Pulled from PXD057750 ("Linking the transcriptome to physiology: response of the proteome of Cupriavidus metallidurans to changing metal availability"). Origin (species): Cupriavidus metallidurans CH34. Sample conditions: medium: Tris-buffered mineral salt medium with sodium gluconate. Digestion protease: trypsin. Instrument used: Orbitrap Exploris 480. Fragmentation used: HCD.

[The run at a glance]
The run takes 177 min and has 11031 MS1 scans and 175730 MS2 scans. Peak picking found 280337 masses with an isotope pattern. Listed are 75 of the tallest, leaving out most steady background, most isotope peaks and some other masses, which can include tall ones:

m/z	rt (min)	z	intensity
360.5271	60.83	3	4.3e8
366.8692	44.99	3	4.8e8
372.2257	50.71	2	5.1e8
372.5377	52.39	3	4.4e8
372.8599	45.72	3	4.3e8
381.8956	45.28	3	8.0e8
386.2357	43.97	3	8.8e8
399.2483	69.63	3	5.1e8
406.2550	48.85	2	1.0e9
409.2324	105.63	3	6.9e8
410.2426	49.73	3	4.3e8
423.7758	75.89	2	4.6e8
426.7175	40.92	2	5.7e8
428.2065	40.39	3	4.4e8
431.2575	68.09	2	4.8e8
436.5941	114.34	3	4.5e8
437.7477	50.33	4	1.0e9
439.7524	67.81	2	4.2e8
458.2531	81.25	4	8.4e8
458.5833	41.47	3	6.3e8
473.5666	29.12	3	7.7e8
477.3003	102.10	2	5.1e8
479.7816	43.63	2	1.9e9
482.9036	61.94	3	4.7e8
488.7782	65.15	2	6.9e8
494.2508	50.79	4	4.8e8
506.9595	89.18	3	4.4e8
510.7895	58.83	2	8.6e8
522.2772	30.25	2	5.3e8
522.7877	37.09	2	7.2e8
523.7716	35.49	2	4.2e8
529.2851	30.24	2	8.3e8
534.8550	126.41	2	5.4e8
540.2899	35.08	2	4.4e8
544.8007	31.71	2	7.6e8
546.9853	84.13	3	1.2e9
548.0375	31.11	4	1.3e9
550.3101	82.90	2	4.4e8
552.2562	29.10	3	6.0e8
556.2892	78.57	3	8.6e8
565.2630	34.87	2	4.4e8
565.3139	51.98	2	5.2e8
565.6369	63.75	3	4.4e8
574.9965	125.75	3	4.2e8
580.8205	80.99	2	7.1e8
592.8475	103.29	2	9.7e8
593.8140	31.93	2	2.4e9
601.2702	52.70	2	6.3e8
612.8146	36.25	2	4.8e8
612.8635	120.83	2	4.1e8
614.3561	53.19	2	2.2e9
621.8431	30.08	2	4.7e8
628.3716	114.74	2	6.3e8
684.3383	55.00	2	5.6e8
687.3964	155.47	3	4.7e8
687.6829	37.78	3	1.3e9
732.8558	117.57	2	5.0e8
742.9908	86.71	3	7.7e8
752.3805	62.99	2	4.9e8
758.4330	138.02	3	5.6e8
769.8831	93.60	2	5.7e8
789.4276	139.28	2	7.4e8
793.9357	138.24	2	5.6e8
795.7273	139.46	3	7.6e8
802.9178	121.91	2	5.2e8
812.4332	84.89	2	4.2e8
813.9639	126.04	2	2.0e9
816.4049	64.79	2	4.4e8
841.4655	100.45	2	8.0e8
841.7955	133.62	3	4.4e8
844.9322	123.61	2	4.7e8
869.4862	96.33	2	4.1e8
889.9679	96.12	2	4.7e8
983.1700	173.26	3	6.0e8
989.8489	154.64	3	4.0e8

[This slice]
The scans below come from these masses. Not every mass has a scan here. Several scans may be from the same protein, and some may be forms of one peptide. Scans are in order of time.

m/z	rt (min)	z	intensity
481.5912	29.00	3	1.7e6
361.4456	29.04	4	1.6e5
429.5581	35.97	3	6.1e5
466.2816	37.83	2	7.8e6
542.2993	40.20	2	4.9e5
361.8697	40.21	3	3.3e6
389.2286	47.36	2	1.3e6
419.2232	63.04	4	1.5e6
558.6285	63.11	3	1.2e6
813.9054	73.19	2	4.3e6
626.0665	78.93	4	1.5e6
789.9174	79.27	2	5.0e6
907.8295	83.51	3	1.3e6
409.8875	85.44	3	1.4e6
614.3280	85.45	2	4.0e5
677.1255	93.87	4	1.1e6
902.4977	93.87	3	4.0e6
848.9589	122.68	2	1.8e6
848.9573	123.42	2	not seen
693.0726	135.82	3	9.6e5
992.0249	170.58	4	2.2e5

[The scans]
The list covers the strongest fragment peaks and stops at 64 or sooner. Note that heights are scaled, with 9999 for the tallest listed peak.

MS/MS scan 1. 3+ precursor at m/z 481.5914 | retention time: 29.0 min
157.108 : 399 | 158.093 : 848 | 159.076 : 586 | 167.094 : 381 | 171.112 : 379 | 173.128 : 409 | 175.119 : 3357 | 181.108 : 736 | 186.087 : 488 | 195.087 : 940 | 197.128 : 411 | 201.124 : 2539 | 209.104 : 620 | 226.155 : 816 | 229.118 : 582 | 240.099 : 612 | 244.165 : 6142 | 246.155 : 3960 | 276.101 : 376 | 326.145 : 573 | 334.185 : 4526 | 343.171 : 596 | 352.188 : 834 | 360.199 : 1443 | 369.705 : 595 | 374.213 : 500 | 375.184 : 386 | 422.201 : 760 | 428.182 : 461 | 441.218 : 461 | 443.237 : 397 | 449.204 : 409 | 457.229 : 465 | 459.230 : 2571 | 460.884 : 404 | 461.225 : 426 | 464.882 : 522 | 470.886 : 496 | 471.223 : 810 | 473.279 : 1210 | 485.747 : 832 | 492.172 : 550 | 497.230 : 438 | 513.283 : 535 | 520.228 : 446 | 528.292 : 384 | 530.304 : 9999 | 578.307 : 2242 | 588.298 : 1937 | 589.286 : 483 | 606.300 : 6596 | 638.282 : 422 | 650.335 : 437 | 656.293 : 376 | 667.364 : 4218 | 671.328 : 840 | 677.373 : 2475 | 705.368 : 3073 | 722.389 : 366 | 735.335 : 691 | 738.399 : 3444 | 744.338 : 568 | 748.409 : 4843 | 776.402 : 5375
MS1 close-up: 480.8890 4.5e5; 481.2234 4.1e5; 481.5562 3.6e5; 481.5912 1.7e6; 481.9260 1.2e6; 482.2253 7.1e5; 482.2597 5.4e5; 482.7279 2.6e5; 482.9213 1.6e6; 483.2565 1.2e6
Proposed sequence: RGTGSFVAHGIGQR
Estimated probability: 99%
Lower-ranked matches: none close
Ion assignments: {"y1-H2O": 157.108, "b3++": 158.093, "int(GT)": 159.076, "int(HG-CO)": 167.094, "int(VA)": 171.112, "y1": 175.119, "int(AH-CO)": 181.108, "int(GQ)": 186.087, "int(HG)": 195.087, "int(AH)": 209.104, "y6++": 334.185, "y3-NH3": 343.171, "y3": 360.199, "y7++": 369.705, "b5-H2O": 441.218, "b5": 459.230, "y4": 473.279, "b10++": 485.747, "y5-NH3": 513.283, "y5": 530.304, "a6": 578.307, "b6": 606.300, "y6-NH3": 650.335, "y6": 667.364, "a7": 677.373, "b7": 705.368, "y7": 738.399, "a8": 748.409, "b8": 776.402}

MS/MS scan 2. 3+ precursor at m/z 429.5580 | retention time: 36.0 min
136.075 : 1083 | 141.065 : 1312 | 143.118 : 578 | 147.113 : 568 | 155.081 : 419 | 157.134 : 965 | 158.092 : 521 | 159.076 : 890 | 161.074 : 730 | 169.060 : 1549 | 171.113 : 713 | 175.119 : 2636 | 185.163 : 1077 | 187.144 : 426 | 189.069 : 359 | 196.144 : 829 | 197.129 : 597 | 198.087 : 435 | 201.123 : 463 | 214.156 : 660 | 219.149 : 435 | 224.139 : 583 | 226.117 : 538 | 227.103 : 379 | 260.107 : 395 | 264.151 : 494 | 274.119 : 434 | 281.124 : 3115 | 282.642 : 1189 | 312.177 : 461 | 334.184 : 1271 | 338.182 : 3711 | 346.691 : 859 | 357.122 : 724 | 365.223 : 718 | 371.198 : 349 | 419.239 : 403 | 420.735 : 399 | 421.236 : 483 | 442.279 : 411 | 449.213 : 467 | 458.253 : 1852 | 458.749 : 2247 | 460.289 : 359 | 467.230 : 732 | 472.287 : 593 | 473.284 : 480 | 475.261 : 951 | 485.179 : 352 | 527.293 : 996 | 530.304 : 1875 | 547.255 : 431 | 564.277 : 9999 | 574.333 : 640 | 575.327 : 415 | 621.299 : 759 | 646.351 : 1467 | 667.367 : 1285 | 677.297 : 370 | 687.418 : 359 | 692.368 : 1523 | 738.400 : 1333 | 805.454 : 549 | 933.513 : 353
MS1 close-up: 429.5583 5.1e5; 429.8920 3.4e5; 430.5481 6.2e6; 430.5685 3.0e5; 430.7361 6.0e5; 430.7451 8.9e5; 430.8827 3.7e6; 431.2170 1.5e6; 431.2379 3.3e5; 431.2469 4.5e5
Relative to scan 1, this peptide measures about 156.10 Da lighter. The peaks in common include that scan's y1, y4, y5, y6, y6++ and y7.
Proposed sequence: GTGSFVAHGIGQR
Estimated probability: 99%
Lower-ranked matches: none close
Ion assignments: {"b2-H2O": 141.065, "y1-NH3": 158.092, "b2": 159.076, "y1": 175.119, "b3-H2O": 198.087, "y6++": 334.184, "y8++": 419.239, "y4": 473.284, "y5": 530.304, "y6": 667.367, "y7": 738.400}

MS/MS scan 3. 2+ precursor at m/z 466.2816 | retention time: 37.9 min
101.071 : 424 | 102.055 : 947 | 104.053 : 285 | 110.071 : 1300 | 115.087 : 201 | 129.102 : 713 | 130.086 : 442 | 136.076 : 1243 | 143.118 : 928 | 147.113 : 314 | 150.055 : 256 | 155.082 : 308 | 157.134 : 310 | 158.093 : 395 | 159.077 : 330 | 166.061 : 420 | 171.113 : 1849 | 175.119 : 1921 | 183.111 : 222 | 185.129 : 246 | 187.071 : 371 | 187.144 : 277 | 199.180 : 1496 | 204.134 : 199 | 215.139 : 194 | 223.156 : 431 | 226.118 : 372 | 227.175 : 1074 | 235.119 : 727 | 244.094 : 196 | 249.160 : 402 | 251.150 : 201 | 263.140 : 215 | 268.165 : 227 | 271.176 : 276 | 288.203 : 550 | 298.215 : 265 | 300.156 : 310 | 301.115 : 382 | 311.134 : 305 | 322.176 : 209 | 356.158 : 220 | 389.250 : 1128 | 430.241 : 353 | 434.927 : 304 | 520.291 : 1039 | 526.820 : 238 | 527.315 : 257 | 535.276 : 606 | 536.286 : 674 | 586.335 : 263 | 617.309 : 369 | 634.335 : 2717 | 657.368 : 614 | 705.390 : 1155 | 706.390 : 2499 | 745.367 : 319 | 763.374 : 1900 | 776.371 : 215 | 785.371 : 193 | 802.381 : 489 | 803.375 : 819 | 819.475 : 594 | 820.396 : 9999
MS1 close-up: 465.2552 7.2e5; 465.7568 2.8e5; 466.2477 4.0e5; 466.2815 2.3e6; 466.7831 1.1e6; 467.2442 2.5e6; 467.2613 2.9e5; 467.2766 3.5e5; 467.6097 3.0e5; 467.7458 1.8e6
Proposed sequence: ILAVTTTGR
Estimated probability: 55%
Lower-ranked matches: none close
Ion assignments: {"y1-NH3": 158.093, "y1": 175.119, "a2": 199.180, "b2": 227.175, "b3": 298.215, "y7": 705.390}
Likely interfering peptide: IGENMTIR [z=2] - b2 171.113, y2 288.203, b3 300.156, y3 389.250, y4 520.291, y5 634.335, y6 763.374, y7 820.396

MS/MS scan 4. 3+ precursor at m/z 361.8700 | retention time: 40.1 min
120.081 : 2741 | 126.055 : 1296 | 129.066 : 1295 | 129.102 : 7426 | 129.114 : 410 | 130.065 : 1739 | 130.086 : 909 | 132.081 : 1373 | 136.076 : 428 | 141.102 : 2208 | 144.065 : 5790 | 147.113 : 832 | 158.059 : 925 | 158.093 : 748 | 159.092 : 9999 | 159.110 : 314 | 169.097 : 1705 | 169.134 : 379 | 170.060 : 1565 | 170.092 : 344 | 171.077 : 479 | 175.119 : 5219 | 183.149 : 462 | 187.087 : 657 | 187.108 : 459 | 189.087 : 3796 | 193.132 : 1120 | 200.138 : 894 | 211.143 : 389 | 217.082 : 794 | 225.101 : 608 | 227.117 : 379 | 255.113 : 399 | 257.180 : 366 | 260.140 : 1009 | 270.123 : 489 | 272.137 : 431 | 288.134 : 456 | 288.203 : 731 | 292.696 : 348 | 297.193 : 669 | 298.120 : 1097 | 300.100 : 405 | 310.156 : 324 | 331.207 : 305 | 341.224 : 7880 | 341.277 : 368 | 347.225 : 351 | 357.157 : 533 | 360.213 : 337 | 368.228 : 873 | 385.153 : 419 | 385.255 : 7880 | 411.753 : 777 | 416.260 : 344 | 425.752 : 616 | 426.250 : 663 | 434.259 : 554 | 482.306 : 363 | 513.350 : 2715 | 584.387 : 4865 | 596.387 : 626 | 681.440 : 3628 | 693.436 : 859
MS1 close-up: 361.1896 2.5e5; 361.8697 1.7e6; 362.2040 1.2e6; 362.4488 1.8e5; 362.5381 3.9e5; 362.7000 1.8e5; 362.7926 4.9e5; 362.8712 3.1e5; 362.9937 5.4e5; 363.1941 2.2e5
Proposed sequence: DTWPAKPIR
Estimated probability: 99%
Lower-ranked matches: none close
Ion assignments: {"R immonium": 129.114, "int(PA-CO)": 141.102, "y1-NH3": 158.093, "W immonium": 159.092, "int(PA)": 169.097, "y1": 175.119, "int(PI-CO)": 183.149, "a2": 189.087, "y3++": 193.132, "int(AK)": 200.138, "int(PI)": 211.143, "b2": 217.082, "y4++": 257.180, "int(TW-CO)": 260.140, "int(TW-H2O)": 270.123, "int(TW)": 288.134, "y2": 288.203, "y5++": 292.696, "int(PAK)": 297.193, "y6++": 341.224, "y3-NH3": 368.228, "b3-H2O": 385.153, "y3": 385.255, "y7-NH3++": 425.752, "y7-NH3++ 13C": 426.250, "y7++": 434.259, "y4": 513.350, "y5": 584.387, "y6": 681.440}

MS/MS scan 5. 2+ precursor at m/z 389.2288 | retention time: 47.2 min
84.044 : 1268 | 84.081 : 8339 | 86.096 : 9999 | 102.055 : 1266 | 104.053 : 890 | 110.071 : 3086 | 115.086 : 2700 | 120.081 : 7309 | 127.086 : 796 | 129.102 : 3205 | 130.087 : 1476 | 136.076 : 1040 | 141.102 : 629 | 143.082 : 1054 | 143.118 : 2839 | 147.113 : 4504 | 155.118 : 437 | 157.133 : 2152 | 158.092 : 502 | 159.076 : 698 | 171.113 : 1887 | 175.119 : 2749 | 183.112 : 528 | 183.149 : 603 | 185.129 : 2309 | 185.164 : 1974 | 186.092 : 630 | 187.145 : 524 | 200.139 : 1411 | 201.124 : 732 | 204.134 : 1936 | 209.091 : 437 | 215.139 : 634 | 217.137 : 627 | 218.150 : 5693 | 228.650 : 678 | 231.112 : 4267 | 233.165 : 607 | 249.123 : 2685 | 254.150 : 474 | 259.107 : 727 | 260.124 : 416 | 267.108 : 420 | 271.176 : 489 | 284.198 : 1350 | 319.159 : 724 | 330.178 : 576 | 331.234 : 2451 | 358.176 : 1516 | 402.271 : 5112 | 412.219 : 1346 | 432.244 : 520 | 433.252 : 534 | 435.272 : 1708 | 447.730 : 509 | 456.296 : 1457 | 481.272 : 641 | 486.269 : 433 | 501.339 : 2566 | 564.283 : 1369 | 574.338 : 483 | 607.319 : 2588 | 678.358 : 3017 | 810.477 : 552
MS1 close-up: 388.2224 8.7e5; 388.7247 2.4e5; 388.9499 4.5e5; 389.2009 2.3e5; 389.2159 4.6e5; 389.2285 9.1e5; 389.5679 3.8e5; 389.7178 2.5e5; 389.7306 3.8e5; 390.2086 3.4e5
Proposed sequence: EFVALAK
Estimated probability: 99%
Lower-ranked matches: none close
Ion assignments: {"E-H2O immonium": 84.044, "K-NH3 immonium": 84.081, "L/I immonium": 86.096, "a1": 102.055, "F immonium": 120.081, "y1-H2O": 129.102, "y1-NH3": 130.087, "y1": 147.113, "y2-H2O": 200.139, "y2-NH3": 201.124, "y2": 218.150, "a2": 249.123, "b2-H2O": 259.107, "int(VAL)": 284.198, "y3": 331.234, "b3-H2O": 358.176, "y4": 402.271, "y5": 501.339}

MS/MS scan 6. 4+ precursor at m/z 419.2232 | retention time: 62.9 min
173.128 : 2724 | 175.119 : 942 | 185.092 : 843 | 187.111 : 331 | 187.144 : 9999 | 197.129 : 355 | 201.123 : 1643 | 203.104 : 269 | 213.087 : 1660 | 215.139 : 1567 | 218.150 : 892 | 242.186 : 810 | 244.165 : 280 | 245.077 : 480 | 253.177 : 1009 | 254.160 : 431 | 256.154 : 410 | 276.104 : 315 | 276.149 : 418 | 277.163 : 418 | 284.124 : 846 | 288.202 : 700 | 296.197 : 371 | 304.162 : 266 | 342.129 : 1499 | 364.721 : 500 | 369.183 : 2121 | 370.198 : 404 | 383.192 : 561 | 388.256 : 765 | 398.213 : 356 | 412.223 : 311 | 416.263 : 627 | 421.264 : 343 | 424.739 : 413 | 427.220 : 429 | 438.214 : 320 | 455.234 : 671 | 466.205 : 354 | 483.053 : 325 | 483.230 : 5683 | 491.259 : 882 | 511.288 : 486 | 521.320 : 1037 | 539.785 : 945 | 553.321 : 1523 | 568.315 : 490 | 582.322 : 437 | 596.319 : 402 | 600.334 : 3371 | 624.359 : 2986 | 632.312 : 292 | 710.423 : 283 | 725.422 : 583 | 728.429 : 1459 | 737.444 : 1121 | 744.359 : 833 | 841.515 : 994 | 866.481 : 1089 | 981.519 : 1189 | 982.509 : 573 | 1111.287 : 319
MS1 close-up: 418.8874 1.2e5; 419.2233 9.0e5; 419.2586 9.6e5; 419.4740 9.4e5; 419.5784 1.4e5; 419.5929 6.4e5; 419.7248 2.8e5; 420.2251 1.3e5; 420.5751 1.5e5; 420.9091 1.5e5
Proposed sequence: RPDNLPDEIAHQIR
Estimated probability: 99%
Lower-ranked matches: none close
Ion assignments: {"y1": 175.119, "b2": 254.160, "y4++": 277.163, "y2": 288.202, "int(PDE)": 342.129, "b3": 369.183, "y3": 416.263, "y7-H2O++": 424.739, "a4": 455.234, "b4-NH3": 466.205, "b4": 483.230, "y8++": 491.259, "y9++": 539.785, "y4": 553.321, "b5": 596.319, "y5": 624.359, "y6": 737.444, "y7": 866.481, "y8": 981.519}
Likely interfering peptide: TLSIIKPDAVAK [z=3] - b2 215.139, y2 218.150, y4 388.256, y6 600.334, y7 728.429, y8 841.515

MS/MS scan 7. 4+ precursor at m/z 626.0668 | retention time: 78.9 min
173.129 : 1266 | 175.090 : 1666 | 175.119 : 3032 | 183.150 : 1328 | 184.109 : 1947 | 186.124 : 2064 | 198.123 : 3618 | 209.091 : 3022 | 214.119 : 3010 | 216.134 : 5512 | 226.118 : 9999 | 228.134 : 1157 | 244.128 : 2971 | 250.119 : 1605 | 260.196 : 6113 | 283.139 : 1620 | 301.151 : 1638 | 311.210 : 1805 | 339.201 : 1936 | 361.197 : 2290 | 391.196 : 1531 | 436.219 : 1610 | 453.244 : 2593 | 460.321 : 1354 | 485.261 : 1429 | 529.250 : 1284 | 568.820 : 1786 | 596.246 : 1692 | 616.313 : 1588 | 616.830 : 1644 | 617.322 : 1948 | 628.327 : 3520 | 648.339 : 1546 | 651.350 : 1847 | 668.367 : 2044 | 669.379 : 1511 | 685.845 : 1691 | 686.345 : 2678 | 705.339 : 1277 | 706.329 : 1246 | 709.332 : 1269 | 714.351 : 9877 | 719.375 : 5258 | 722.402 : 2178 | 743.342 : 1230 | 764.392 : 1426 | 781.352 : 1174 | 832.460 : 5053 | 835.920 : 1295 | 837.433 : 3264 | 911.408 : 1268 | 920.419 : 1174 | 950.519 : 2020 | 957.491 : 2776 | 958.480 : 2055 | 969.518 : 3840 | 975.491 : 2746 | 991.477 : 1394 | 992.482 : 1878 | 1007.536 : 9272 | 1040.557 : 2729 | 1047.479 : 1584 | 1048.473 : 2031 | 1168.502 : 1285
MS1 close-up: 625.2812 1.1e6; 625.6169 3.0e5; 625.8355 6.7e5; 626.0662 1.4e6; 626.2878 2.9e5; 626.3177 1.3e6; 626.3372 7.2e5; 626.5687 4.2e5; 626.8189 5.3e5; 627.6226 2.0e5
Proposed sequence: SKPGALNYGSVGN[Deamidated]GSAAHLAMEQLK
Estimated probability: 98%
Lower-ranked matches: none close
Ion assignments: {"b2-H2O": 198.123, "b2": 216.134, "int(PGA)": 226.118, "int(LN)": 228.134, "int(GSV)": 244.128, "y2": 260.196, "int(GSVG)": 301.151, "int(PGAL)": 339.201, "int(LNY)": 391.196, "b9-NH3++": 436.219, "int(PGALN)": 453.244, "y8++": 485.261, "int(PGALNY)": 616.313, "y12++": 628.327, "y5": 648.339, "b7-NH3": 651.350, "b7": 668.367, "y13++": 685.845, "y13++ 13C": 686.345, "b22+++": 705.339, "y14++": 714.351, "y6": 719.375, "y7": 832.460, "y17++": 835.920, "y8": 969.518, "b10": 975.491, "y9": 1040.557}

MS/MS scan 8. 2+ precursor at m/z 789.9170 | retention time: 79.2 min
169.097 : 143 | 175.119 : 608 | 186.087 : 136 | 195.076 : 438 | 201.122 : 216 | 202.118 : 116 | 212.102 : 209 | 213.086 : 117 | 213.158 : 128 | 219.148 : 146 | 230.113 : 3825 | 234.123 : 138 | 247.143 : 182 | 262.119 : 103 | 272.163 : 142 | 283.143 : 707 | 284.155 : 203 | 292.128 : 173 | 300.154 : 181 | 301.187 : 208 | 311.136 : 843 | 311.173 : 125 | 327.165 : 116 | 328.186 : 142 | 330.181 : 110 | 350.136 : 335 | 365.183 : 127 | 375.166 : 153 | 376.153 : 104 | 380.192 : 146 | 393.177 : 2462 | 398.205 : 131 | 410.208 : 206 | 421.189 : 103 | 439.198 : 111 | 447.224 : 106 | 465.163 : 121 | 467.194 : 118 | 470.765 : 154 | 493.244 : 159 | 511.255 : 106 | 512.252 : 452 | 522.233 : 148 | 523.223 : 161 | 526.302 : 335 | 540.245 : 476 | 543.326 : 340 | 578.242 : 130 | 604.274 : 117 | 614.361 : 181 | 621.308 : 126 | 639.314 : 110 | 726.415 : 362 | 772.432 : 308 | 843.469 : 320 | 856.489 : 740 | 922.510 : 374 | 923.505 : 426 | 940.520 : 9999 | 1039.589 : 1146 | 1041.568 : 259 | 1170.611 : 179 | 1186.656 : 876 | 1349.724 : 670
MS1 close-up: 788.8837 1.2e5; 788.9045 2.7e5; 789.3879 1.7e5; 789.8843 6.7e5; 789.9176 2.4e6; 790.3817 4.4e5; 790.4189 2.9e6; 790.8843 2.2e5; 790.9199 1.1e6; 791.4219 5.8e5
Proposed sequence: TQYFVPAGTAPASLR
Estimated probability: 99%
Lower-ranked matches: none close
Ion assignments: {"int(PA)": 169.097, "y1": 175.119, "int(SL)": 201.122, "a2": 202.118, "b2-H2O": 212.102, "b2-NH3": 213.086, "int(FV-CO)": 219.148, "b2": 230.113, "int(FV)": 247.143, "int(ASL)": 272.163, "int(YF-CO)": 283.143, "int(QY)": 292.128, "int(YF)": 311.136, "int(PAGT)": 327.165, "a3": 365.183, "b3-H2O": 375.166, "b3-NH3": 376.153, "b3": 393.177, "int(PAGTA)": 398.205, "int(YFV)": 410.208, "int(QYF)": 439.198, "y10++": 470.765, "a4": 512.252, "b4-H2O": 522.233, "b4-NH3": 523.223, "y5-NH3": 526.302, "b4": 540.245, "y5": 543.326, "y6": 614.361, "b5-H2O": 621.308, "b5": 639.314, "y8": 772.432, "y9": 843.469, "y10-H2O": 922.510, "y10-H2O 13C": 923.505, "y10": 940.520, "y11": 1039.589, "y12": 1186.656, "y13": 1349.724}

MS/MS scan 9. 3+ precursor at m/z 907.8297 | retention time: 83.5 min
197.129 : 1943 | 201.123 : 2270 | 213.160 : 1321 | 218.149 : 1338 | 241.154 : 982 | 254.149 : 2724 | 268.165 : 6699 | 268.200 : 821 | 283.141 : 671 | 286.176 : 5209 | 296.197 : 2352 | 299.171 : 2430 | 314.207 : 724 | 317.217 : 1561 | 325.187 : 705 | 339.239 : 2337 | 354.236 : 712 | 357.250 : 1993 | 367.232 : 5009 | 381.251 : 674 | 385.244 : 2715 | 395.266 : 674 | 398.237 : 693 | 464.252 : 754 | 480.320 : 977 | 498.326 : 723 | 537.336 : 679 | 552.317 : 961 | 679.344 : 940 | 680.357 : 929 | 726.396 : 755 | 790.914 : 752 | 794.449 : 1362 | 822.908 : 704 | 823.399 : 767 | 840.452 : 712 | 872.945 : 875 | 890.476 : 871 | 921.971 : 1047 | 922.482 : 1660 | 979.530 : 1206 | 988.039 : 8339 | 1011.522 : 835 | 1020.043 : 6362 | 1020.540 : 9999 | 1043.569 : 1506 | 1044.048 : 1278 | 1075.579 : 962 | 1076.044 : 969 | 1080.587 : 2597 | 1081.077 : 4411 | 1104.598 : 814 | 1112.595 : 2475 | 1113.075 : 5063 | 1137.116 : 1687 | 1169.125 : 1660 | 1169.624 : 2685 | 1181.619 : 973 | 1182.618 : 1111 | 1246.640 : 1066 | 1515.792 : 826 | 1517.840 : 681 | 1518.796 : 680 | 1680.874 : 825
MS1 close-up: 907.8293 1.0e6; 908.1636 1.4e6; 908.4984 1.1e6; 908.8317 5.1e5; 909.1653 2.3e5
Proposed sequence: LATVLGQPVVVENRPGAGGNIGTGM[Oxidation]VAK
Estimated probability: 90%
Lower-ranked matches: none close
Ion assignments: {"y2-NH3": 201.123, "y2": 218.149, "b3-H2O": 268.165, "int(GQP)": 283.141, "b3": 286.176, "int(PVV)": 296.197, "int(LGQ)": 299.171, "int(TVL)": 314.207, "y3": 317.217, "int(QPV)": 325.187, "a4": 357.250, "b4-H2O": 367.232, "b4": 385.244, "int(PVVV)": 395.266, "int(VLGQ)": 398.237, "y4": 464.252, "b5-H2O": 480.320, "b5": 498.326, "b6-H2O": 537.336, "y7": 679.344, "y17-CH4SO++": 790.914, "y17++": 822.908, "y19++": 921.971, "y21-CH4SO++": 988.039, "y21-NH3++": 1011.522, "y21++": 1020.043, "y21++ 13C": 1020.540, "y23++": 1112.595, "y24-CH4SO++": 1137.116, "y24++": 1169.125, "y24++ 13C": 1169.624, "y14-CH4SO": 1181.619, "y14-CH4SO 13C": 1182.618, "y16": 1515.792}

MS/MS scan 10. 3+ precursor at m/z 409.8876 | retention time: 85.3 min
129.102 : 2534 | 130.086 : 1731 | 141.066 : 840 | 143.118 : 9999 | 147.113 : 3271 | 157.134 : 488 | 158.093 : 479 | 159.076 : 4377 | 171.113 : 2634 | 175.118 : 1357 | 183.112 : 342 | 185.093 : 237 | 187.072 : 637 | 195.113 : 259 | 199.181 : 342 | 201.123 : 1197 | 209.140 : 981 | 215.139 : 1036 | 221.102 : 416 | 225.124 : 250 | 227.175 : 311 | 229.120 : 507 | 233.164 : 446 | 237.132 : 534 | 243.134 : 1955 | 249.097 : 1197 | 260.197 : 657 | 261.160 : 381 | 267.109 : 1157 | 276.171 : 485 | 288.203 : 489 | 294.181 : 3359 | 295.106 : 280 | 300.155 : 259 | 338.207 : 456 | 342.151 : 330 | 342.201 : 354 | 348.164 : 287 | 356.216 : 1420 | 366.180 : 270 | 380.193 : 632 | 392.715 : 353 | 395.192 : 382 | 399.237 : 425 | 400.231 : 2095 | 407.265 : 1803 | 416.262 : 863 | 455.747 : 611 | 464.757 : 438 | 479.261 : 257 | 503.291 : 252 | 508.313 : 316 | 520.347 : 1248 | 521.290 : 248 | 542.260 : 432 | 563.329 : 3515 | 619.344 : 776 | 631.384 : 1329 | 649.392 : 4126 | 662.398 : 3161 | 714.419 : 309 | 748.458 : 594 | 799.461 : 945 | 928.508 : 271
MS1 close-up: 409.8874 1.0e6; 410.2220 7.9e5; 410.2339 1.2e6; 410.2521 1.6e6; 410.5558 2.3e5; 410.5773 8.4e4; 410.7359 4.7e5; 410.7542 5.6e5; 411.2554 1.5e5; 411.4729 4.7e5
Proposed sequence: DALEHVFQLR
Estimated probability: 99%
Lower-ranked matches: none close
Ion assignments: {"y1-NH3": 158.093, "a2": 159.076, "y1": 175.118, "b2": 187.072, "y2": 288.203, "b3": 300.155, "int(EHV-H2O)": 348.164, "int(EHV)": 366.180, "int(LEH)": 380.193, "y3-NH3": 399.237, "y6++": 400.231, "y3": 416.262, "y7-H2O++": 455.747, "y7++": 464.757, "int(LEHV)": 479.261, "y8++": 521.290, "y4": 563.329, "y5": 662.398, "y6": 799.461, "y7": 928.508}

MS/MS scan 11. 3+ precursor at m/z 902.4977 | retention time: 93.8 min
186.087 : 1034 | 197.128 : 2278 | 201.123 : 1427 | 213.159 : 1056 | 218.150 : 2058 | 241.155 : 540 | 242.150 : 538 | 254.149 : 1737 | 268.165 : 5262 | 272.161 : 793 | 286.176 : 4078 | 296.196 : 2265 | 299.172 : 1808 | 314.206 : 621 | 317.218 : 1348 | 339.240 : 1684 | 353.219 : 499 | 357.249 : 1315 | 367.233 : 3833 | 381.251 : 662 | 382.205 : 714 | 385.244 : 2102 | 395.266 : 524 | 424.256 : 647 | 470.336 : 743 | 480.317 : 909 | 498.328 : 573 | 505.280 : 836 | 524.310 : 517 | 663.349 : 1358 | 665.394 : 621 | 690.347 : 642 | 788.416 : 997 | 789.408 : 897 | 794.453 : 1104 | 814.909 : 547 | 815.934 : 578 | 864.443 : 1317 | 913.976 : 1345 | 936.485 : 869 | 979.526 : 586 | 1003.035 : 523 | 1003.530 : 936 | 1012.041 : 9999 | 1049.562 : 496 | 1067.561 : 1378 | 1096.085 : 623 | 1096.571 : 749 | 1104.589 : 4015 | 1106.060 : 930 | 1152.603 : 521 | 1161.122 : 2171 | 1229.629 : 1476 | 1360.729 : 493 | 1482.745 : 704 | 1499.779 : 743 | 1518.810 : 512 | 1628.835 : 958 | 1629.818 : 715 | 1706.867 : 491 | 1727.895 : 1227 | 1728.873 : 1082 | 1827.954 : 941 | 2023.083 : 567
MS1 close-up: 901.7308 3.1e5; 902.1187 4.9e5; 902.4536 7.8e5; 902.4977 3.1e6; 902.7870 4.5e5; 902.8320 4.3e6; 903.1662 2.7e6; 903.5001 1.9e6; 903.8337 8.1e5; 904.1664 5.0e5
Compared with scan 9, the neutral mass is about 16.00 Da lighter. Recurring here: scan 9's b3, b4, b5, y2 and y3. Moved by the same mass, divided by the ion's charge: scan 9's y7 to 663.349, y16 to 1499.779, y17++ to 814.909, y19++ to 913.976, y21++ to 1012.041.
Proposed sequence: LATVLGQPVVVENRPGAGGNIGTGMVAK
Estimated probability: 90%
Lower-ranked matches: none close
Ion assignments: {"int(GQ)": 186.087, "int(PV)": 197.128, "y2-NH3": 201.123, "int(VL)": 213.159, "y2": 218.150, "int(ATV-H2O)": 254.149, "b3-H2O": 268.165, "int(ATV)": 272.161, "b3": 286.176, "int(PVV)": 296.196, "int(LGQ)": 299.172, "int(TVL)": 314.206, "y3": 317.218, "a4": 357.249, "b4-H2O": 367.233, "int(GQPV)": 382.205, "b4": 385.244, "int(PVVV)": 395.266, "int(QPVV)": 424.256, "a5": 470.336, "b5-H2O": 480.317, "b5": 498.328, "y5": 505.280, "int(PVVVE)": 524.310, "y7": 663.349, "b7-H2O": 665.394, "y17++": 814.909, "y18++": 864.443, "y19++": 913.976, "y21-H2O++": 1003.035, "y21-NH3++": 1003.530, "y21++": 1012.041, "y22-NH3++": 1067.561, "y23++": 1104.589, "y24-NH3++": 1152.603, "y24++": 1161.122, "y14": 1229.629, "y16-NH3": 1482.745, "y16": 1499.779, "y18": 1727.895, "y21": 2023.083}

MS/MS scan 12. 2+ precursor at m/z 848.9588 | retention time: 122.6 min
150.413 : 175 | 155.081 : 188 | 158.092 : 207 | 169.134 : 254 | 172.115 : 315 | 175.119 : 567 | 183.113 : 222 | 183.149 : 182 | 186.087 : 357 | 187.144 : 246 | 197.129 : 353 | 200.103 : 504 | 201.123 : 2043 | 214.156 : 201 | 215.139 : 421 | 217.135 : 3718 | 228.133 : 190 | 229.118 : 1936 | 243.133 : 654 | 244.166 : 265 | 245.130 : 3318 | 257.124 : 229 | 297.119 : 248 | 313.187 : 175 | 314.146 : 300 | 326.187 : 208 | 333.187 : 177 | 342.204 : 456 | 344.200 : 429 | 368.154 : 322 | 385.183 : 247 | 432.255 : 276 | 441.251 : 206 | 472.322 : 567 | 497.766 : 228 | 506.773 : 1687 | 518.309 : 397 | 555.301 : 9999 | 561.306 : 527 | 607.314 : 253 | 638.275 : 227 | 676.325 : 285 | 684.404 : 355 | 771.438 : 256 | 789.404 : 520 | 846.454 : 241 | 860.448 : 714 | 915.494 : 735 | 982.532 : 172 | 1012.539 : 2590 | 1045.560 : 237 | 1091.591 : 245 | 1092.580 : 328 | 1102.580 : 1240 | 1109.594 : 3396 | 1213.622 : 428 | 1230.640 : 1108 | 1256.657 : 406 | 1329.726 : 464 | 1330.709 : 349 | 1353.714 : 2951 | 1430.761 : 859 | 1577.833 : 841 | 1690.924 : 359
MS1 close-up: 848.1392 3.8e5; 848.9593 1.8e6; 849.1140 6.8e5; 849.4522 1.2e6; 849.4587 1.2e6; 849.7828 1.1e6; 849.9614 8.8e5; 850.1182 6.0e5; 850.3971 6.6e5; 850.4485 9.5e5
Proposed sequence: MIVPFPPGSSPDLIAR
Estimated probability: 99%
Lower-ranked matches: none close
Ion assignments: {"int(PG)": 155.081, "y1-NH3": 158.092, "int(VP-CO)": 169.134, "y1": 175.119, "int(VP)": 197.129, "int(DL-CO)": 201.123, "a2": 217.135, "int(DL)": 229.118, "b2": 245.130, "b3-H2O": 326.187, "int(DLI)": 342.204, "b3": 344.200, "b4": 441.251, "y4": 472.322, "y10-H2O++": 497.766, "y10++": 506.773, "y11++": 555.301, "y6": 684.404, "y7": 771.438, "y9": 915.494, "y10": 1012.539, "y11-H2O": 1091.591, "y11": 1109.594, "y12": 1256.657, "y13": 1353.714}

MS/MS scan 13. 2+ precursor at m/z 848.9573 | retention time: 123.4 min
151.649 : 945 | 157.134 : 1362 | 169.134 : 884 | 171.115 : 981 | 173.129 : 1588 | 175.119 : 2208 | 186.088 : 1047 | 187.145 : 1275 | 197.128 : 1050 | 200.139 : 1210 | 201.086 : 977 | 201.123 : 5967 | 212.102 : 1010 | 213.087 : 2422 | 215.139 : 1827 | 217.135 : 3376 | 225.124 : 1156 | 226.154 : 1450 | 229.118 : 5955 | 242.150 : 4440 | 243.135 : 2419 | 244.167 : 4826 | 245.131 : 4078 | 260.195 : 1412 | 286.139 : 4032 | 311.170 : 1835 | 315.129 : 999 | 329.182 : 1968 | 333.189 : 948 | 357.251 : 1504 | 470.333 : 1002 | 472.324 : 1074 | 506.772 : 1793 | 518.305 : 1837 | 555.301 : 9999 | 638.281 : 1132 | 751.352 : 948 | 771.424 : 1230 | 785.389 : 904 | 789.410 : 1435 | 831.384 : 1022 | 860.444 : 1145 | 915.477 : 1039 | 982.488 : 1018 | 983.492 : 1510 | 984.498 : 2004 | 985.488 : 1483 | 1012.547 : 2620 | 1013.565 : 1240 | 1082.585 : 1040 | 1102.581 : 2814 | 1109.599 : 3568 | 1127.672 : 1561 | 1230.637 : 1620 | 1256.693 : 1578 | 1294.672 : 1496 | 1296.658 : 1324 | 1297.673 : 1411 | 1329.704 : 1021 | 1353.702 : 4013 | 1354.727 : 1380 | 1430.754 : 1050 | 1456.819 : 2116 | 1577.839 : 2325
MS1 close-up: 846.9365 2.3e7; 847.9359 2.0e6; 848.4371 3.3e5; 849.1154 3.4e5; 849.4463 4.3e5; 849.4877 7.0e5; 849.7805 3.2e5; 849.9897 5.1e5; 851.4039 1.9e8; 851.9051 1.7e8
The same precursor as scan 12. The peaks in common include that scan's y4, y7, y9, y10, y10++, y11, y11++ and y13.
Proposed sequence: MIVPFPPGSSPDLIAR
Estimated probability: 99%
Lower-ranked matches: none close
Ion assignments: {"y1": 175.119, "a2": 217.135, "b2": 245.131, "y4": 472.324, "y10++": 506.772, "y11++": 555.301, "y7": 771.424, "y9": 915.477, "y10": 1012.547, "y11": 1109.599, "y13": 1353.702}

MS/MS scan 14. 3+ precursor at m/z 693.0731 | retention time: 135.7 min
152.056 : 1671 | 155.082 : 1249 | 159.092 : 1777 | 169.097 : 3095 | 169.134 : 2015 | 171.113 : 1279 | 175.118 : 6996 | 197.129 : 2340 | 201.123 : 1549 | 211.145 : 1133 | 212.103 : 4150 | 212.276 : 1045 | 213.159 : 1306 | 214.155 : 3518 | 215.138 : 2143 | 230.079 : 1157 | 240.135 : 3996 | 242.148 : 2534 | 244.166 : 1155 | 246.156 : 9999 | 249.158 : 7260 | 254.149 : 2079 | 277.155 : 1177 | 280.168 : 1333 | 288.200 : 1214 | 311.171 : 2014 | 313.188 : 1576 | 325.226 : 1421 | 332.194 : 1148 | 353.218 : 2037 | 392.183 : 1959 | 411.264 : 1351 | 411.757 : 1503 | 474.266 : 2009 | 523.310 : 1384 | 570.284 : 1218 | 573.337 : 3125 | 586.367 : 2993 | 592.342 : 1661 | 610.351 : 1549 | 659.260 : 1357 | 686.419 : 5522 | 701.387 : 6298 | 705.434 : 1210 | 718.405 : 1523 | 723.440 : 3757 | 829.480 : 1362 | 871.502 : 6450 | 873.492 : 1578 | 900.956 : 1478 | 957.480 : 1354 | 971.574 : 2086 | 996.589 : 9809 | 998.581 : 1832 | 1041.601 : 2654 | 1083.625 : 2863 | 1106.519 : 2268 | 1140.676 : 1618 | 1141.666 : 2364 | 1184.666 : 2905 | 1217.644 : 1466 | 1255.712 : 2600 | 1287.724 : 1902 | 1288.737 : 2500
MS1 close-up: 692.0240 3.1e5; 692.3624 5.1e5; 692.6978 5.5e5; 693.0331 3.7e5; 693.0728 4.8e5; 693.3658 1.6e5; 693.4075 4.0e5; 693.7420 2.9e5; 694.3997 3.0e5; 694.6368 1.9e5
Proposed sequence: QLAPVTLVATSPNVLVIDAR
Estimated probability: 99%
Lower-ranked matches: none close
Ion assignments: {"y1": 175.118, "a2": 214.155, "b2": 242.148, "y2": 246.156, "int(PNV)": 311.171, "b3": 313.188, "y4": 474.266, "y5": 573.337, "b6-H2O": 592.342, "b6": 610.351, "y6": 686.419, "b7-H2O": 705.434, "b7": 723.440, "y9": 996.589, "y10": 1083.625, "y11": 1184.666, "y12": 1255.712}
Likely interfering peptide: YLDMGAHFVAVGIDNALLR [z=3] - b2 277.155, b3 392.183, y5 586.367, y8 871.502, y10 1041.601, y11 1140.676

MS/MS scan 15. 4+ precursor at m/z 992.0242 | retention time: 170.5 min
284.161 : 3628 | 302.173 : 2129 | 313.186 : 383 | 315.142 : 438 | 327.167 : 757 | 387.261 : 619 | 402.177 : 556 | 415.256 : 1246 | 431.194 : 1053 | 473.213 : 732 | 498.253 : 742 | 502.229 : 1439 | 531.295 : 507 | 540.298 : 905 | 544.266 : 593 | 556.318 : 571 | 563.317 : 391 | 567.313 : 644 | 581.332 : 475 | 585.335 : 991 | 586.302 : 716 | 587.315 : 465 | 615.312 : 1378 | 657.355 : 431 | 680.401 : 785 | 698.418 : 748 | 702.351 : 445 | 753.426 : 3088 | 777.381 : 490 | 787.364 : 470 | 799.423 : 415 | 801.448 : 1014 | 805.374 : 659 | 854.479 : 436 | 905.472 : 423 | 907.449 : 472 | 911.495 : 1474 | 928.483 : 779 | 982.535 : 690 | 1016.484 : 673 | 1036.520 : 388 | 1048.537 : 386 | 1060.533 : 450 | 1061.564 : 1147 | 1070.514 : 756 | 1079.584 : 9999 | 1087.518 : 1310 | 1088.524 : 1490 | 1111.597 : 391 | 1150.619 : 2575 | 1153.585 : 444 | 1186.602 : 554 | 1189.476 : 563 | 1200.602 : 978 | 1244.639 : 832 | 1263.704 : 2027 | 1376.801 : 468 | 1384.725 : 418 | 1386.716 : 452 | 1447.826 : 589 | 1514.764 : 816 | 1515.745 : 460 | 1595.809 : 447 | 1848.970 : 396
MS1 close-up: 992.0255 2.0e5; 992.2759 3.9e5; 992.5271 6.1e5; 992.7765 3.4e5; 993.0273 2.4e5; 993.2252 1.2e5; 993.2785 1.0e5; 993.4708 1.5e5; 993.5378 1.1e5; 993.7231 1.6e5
Proposed sequence: TSLLPSVPTVAESGYPGFEAISWQAILAPAGTPAPVVDR
Estimated probability: 90%
Lower-ranked matches: none close
Ion assignments: {"b3-H2O": 284.161, "b3": 302.173, "int(QAI)": 313.186, "int(PAGT)": 327.167, "a4": 387.261, "int(SWQ)": 402.177, "b4": 415.256, "int(PGFE)": 431.194, "int(SWQA)": 473.213, "int(PTVAE)": 498.253, "int(PGFEA)": 502.229, "y11-H2O++": 531.295, "y11++": 540.298, "b6-H2O": 581.332, "y5": 585.335, "int(PGFEAI)": 615.312, "b7-H2O": 680.401, "b7": 698.418, "y7": 753.426, "y8": 854.479, "y9": 911.495, "y10": 982.535, "y11-H2O": 1061.564, "y11": 1079.584, "y12": 1150.619, "y13": 1263.704, "y14": 1376.801, "y15": 1447.826, "y18": 1848.970}

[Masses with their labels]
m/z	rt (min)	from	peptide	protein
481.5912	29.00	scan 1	RGTGSFVAHGIGQR	Transcriptional regulator, GntR family (Q1LEW4)
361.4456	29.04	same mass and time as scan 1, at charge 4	RGTGSFVAHGIGQR	Transcriptional regulator, GntR family (Q1LEW4)
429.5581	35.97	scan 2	GTGSFVAHGIGQR	Transcriptional regulator, GntR family (Q1LEW4)
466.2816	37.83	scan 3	ILAVTTTGR (uncertain)	bug, if the peptide is right
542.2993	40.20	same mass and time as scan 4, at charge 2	DTWPAKPIR	bug
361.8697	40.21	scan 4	DTWPAKPIR	bug
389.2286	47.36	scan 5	EFVALAK	bug
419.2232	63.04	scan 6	RPDNLPDEIAHQIR	Transcriptional regulator, GntR family (Q1LEW4)
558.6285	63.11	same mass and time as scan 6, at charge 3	RPDNLPDEIAHQIR	Transcriptional regulator, GntR family (Q1LEW4)
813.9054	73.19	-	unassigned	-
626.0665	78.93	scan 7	SKPGALNYGSVGN[Deamidated]GSAAHLAMEQLK	bug
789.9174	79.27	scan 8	TQYFVPAGTAPASLR	bug
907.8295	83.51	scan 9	LATVLGQPVVVENRPGAGGNIGTGM[Oxidation]VAK	bug
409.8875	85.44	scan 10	DALEHVFQLR	Transcriptional regulator, GntR family (Q1LEW4)
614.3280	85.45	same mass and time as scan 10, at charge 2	DALEHVFQLR	Transcriptional regulator, GntR family (Q1LEW4)
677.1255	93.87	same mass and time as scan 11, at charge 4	LATVLGQPVVVENRPGAGGNIGTGMVAK	bug
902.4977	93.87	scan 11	LATVLGQPVVVENRPGAGGNIGTGMVAK	bug
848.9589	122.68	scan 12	MIVPFPPGSSPDLIAR	bug
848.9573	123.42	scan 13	MIVPFPPGSSPDLIAR	bug
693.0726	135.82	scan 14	QLAPVTLVATSPNVLVIDAR	bug
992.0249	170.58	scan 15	TSLLPSVPTVAESGYPGFEAISWQAILAPAGTPAPVVDR	bug

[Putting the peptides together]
- Scans 1, 2, 6 and 10: 4 peptides of Transcriptional regulator, GntR family (Rmet_4447, Q1LEW4). These scans cover residues 22-35, 83-96 and 109-118 of its 252 residues.
- Scans 4, 5, 7, 8, 9, 11, 12, 13, 14 and 15: 8 peptides of Extra-cytoplasmic Solute Receptor (bug, Q1LRT4). These scans cover residues 27-51, 57-84, 117-136, 144-175, 232-270 and 290-304 of its 327 residues. Scan 3 may belong here too.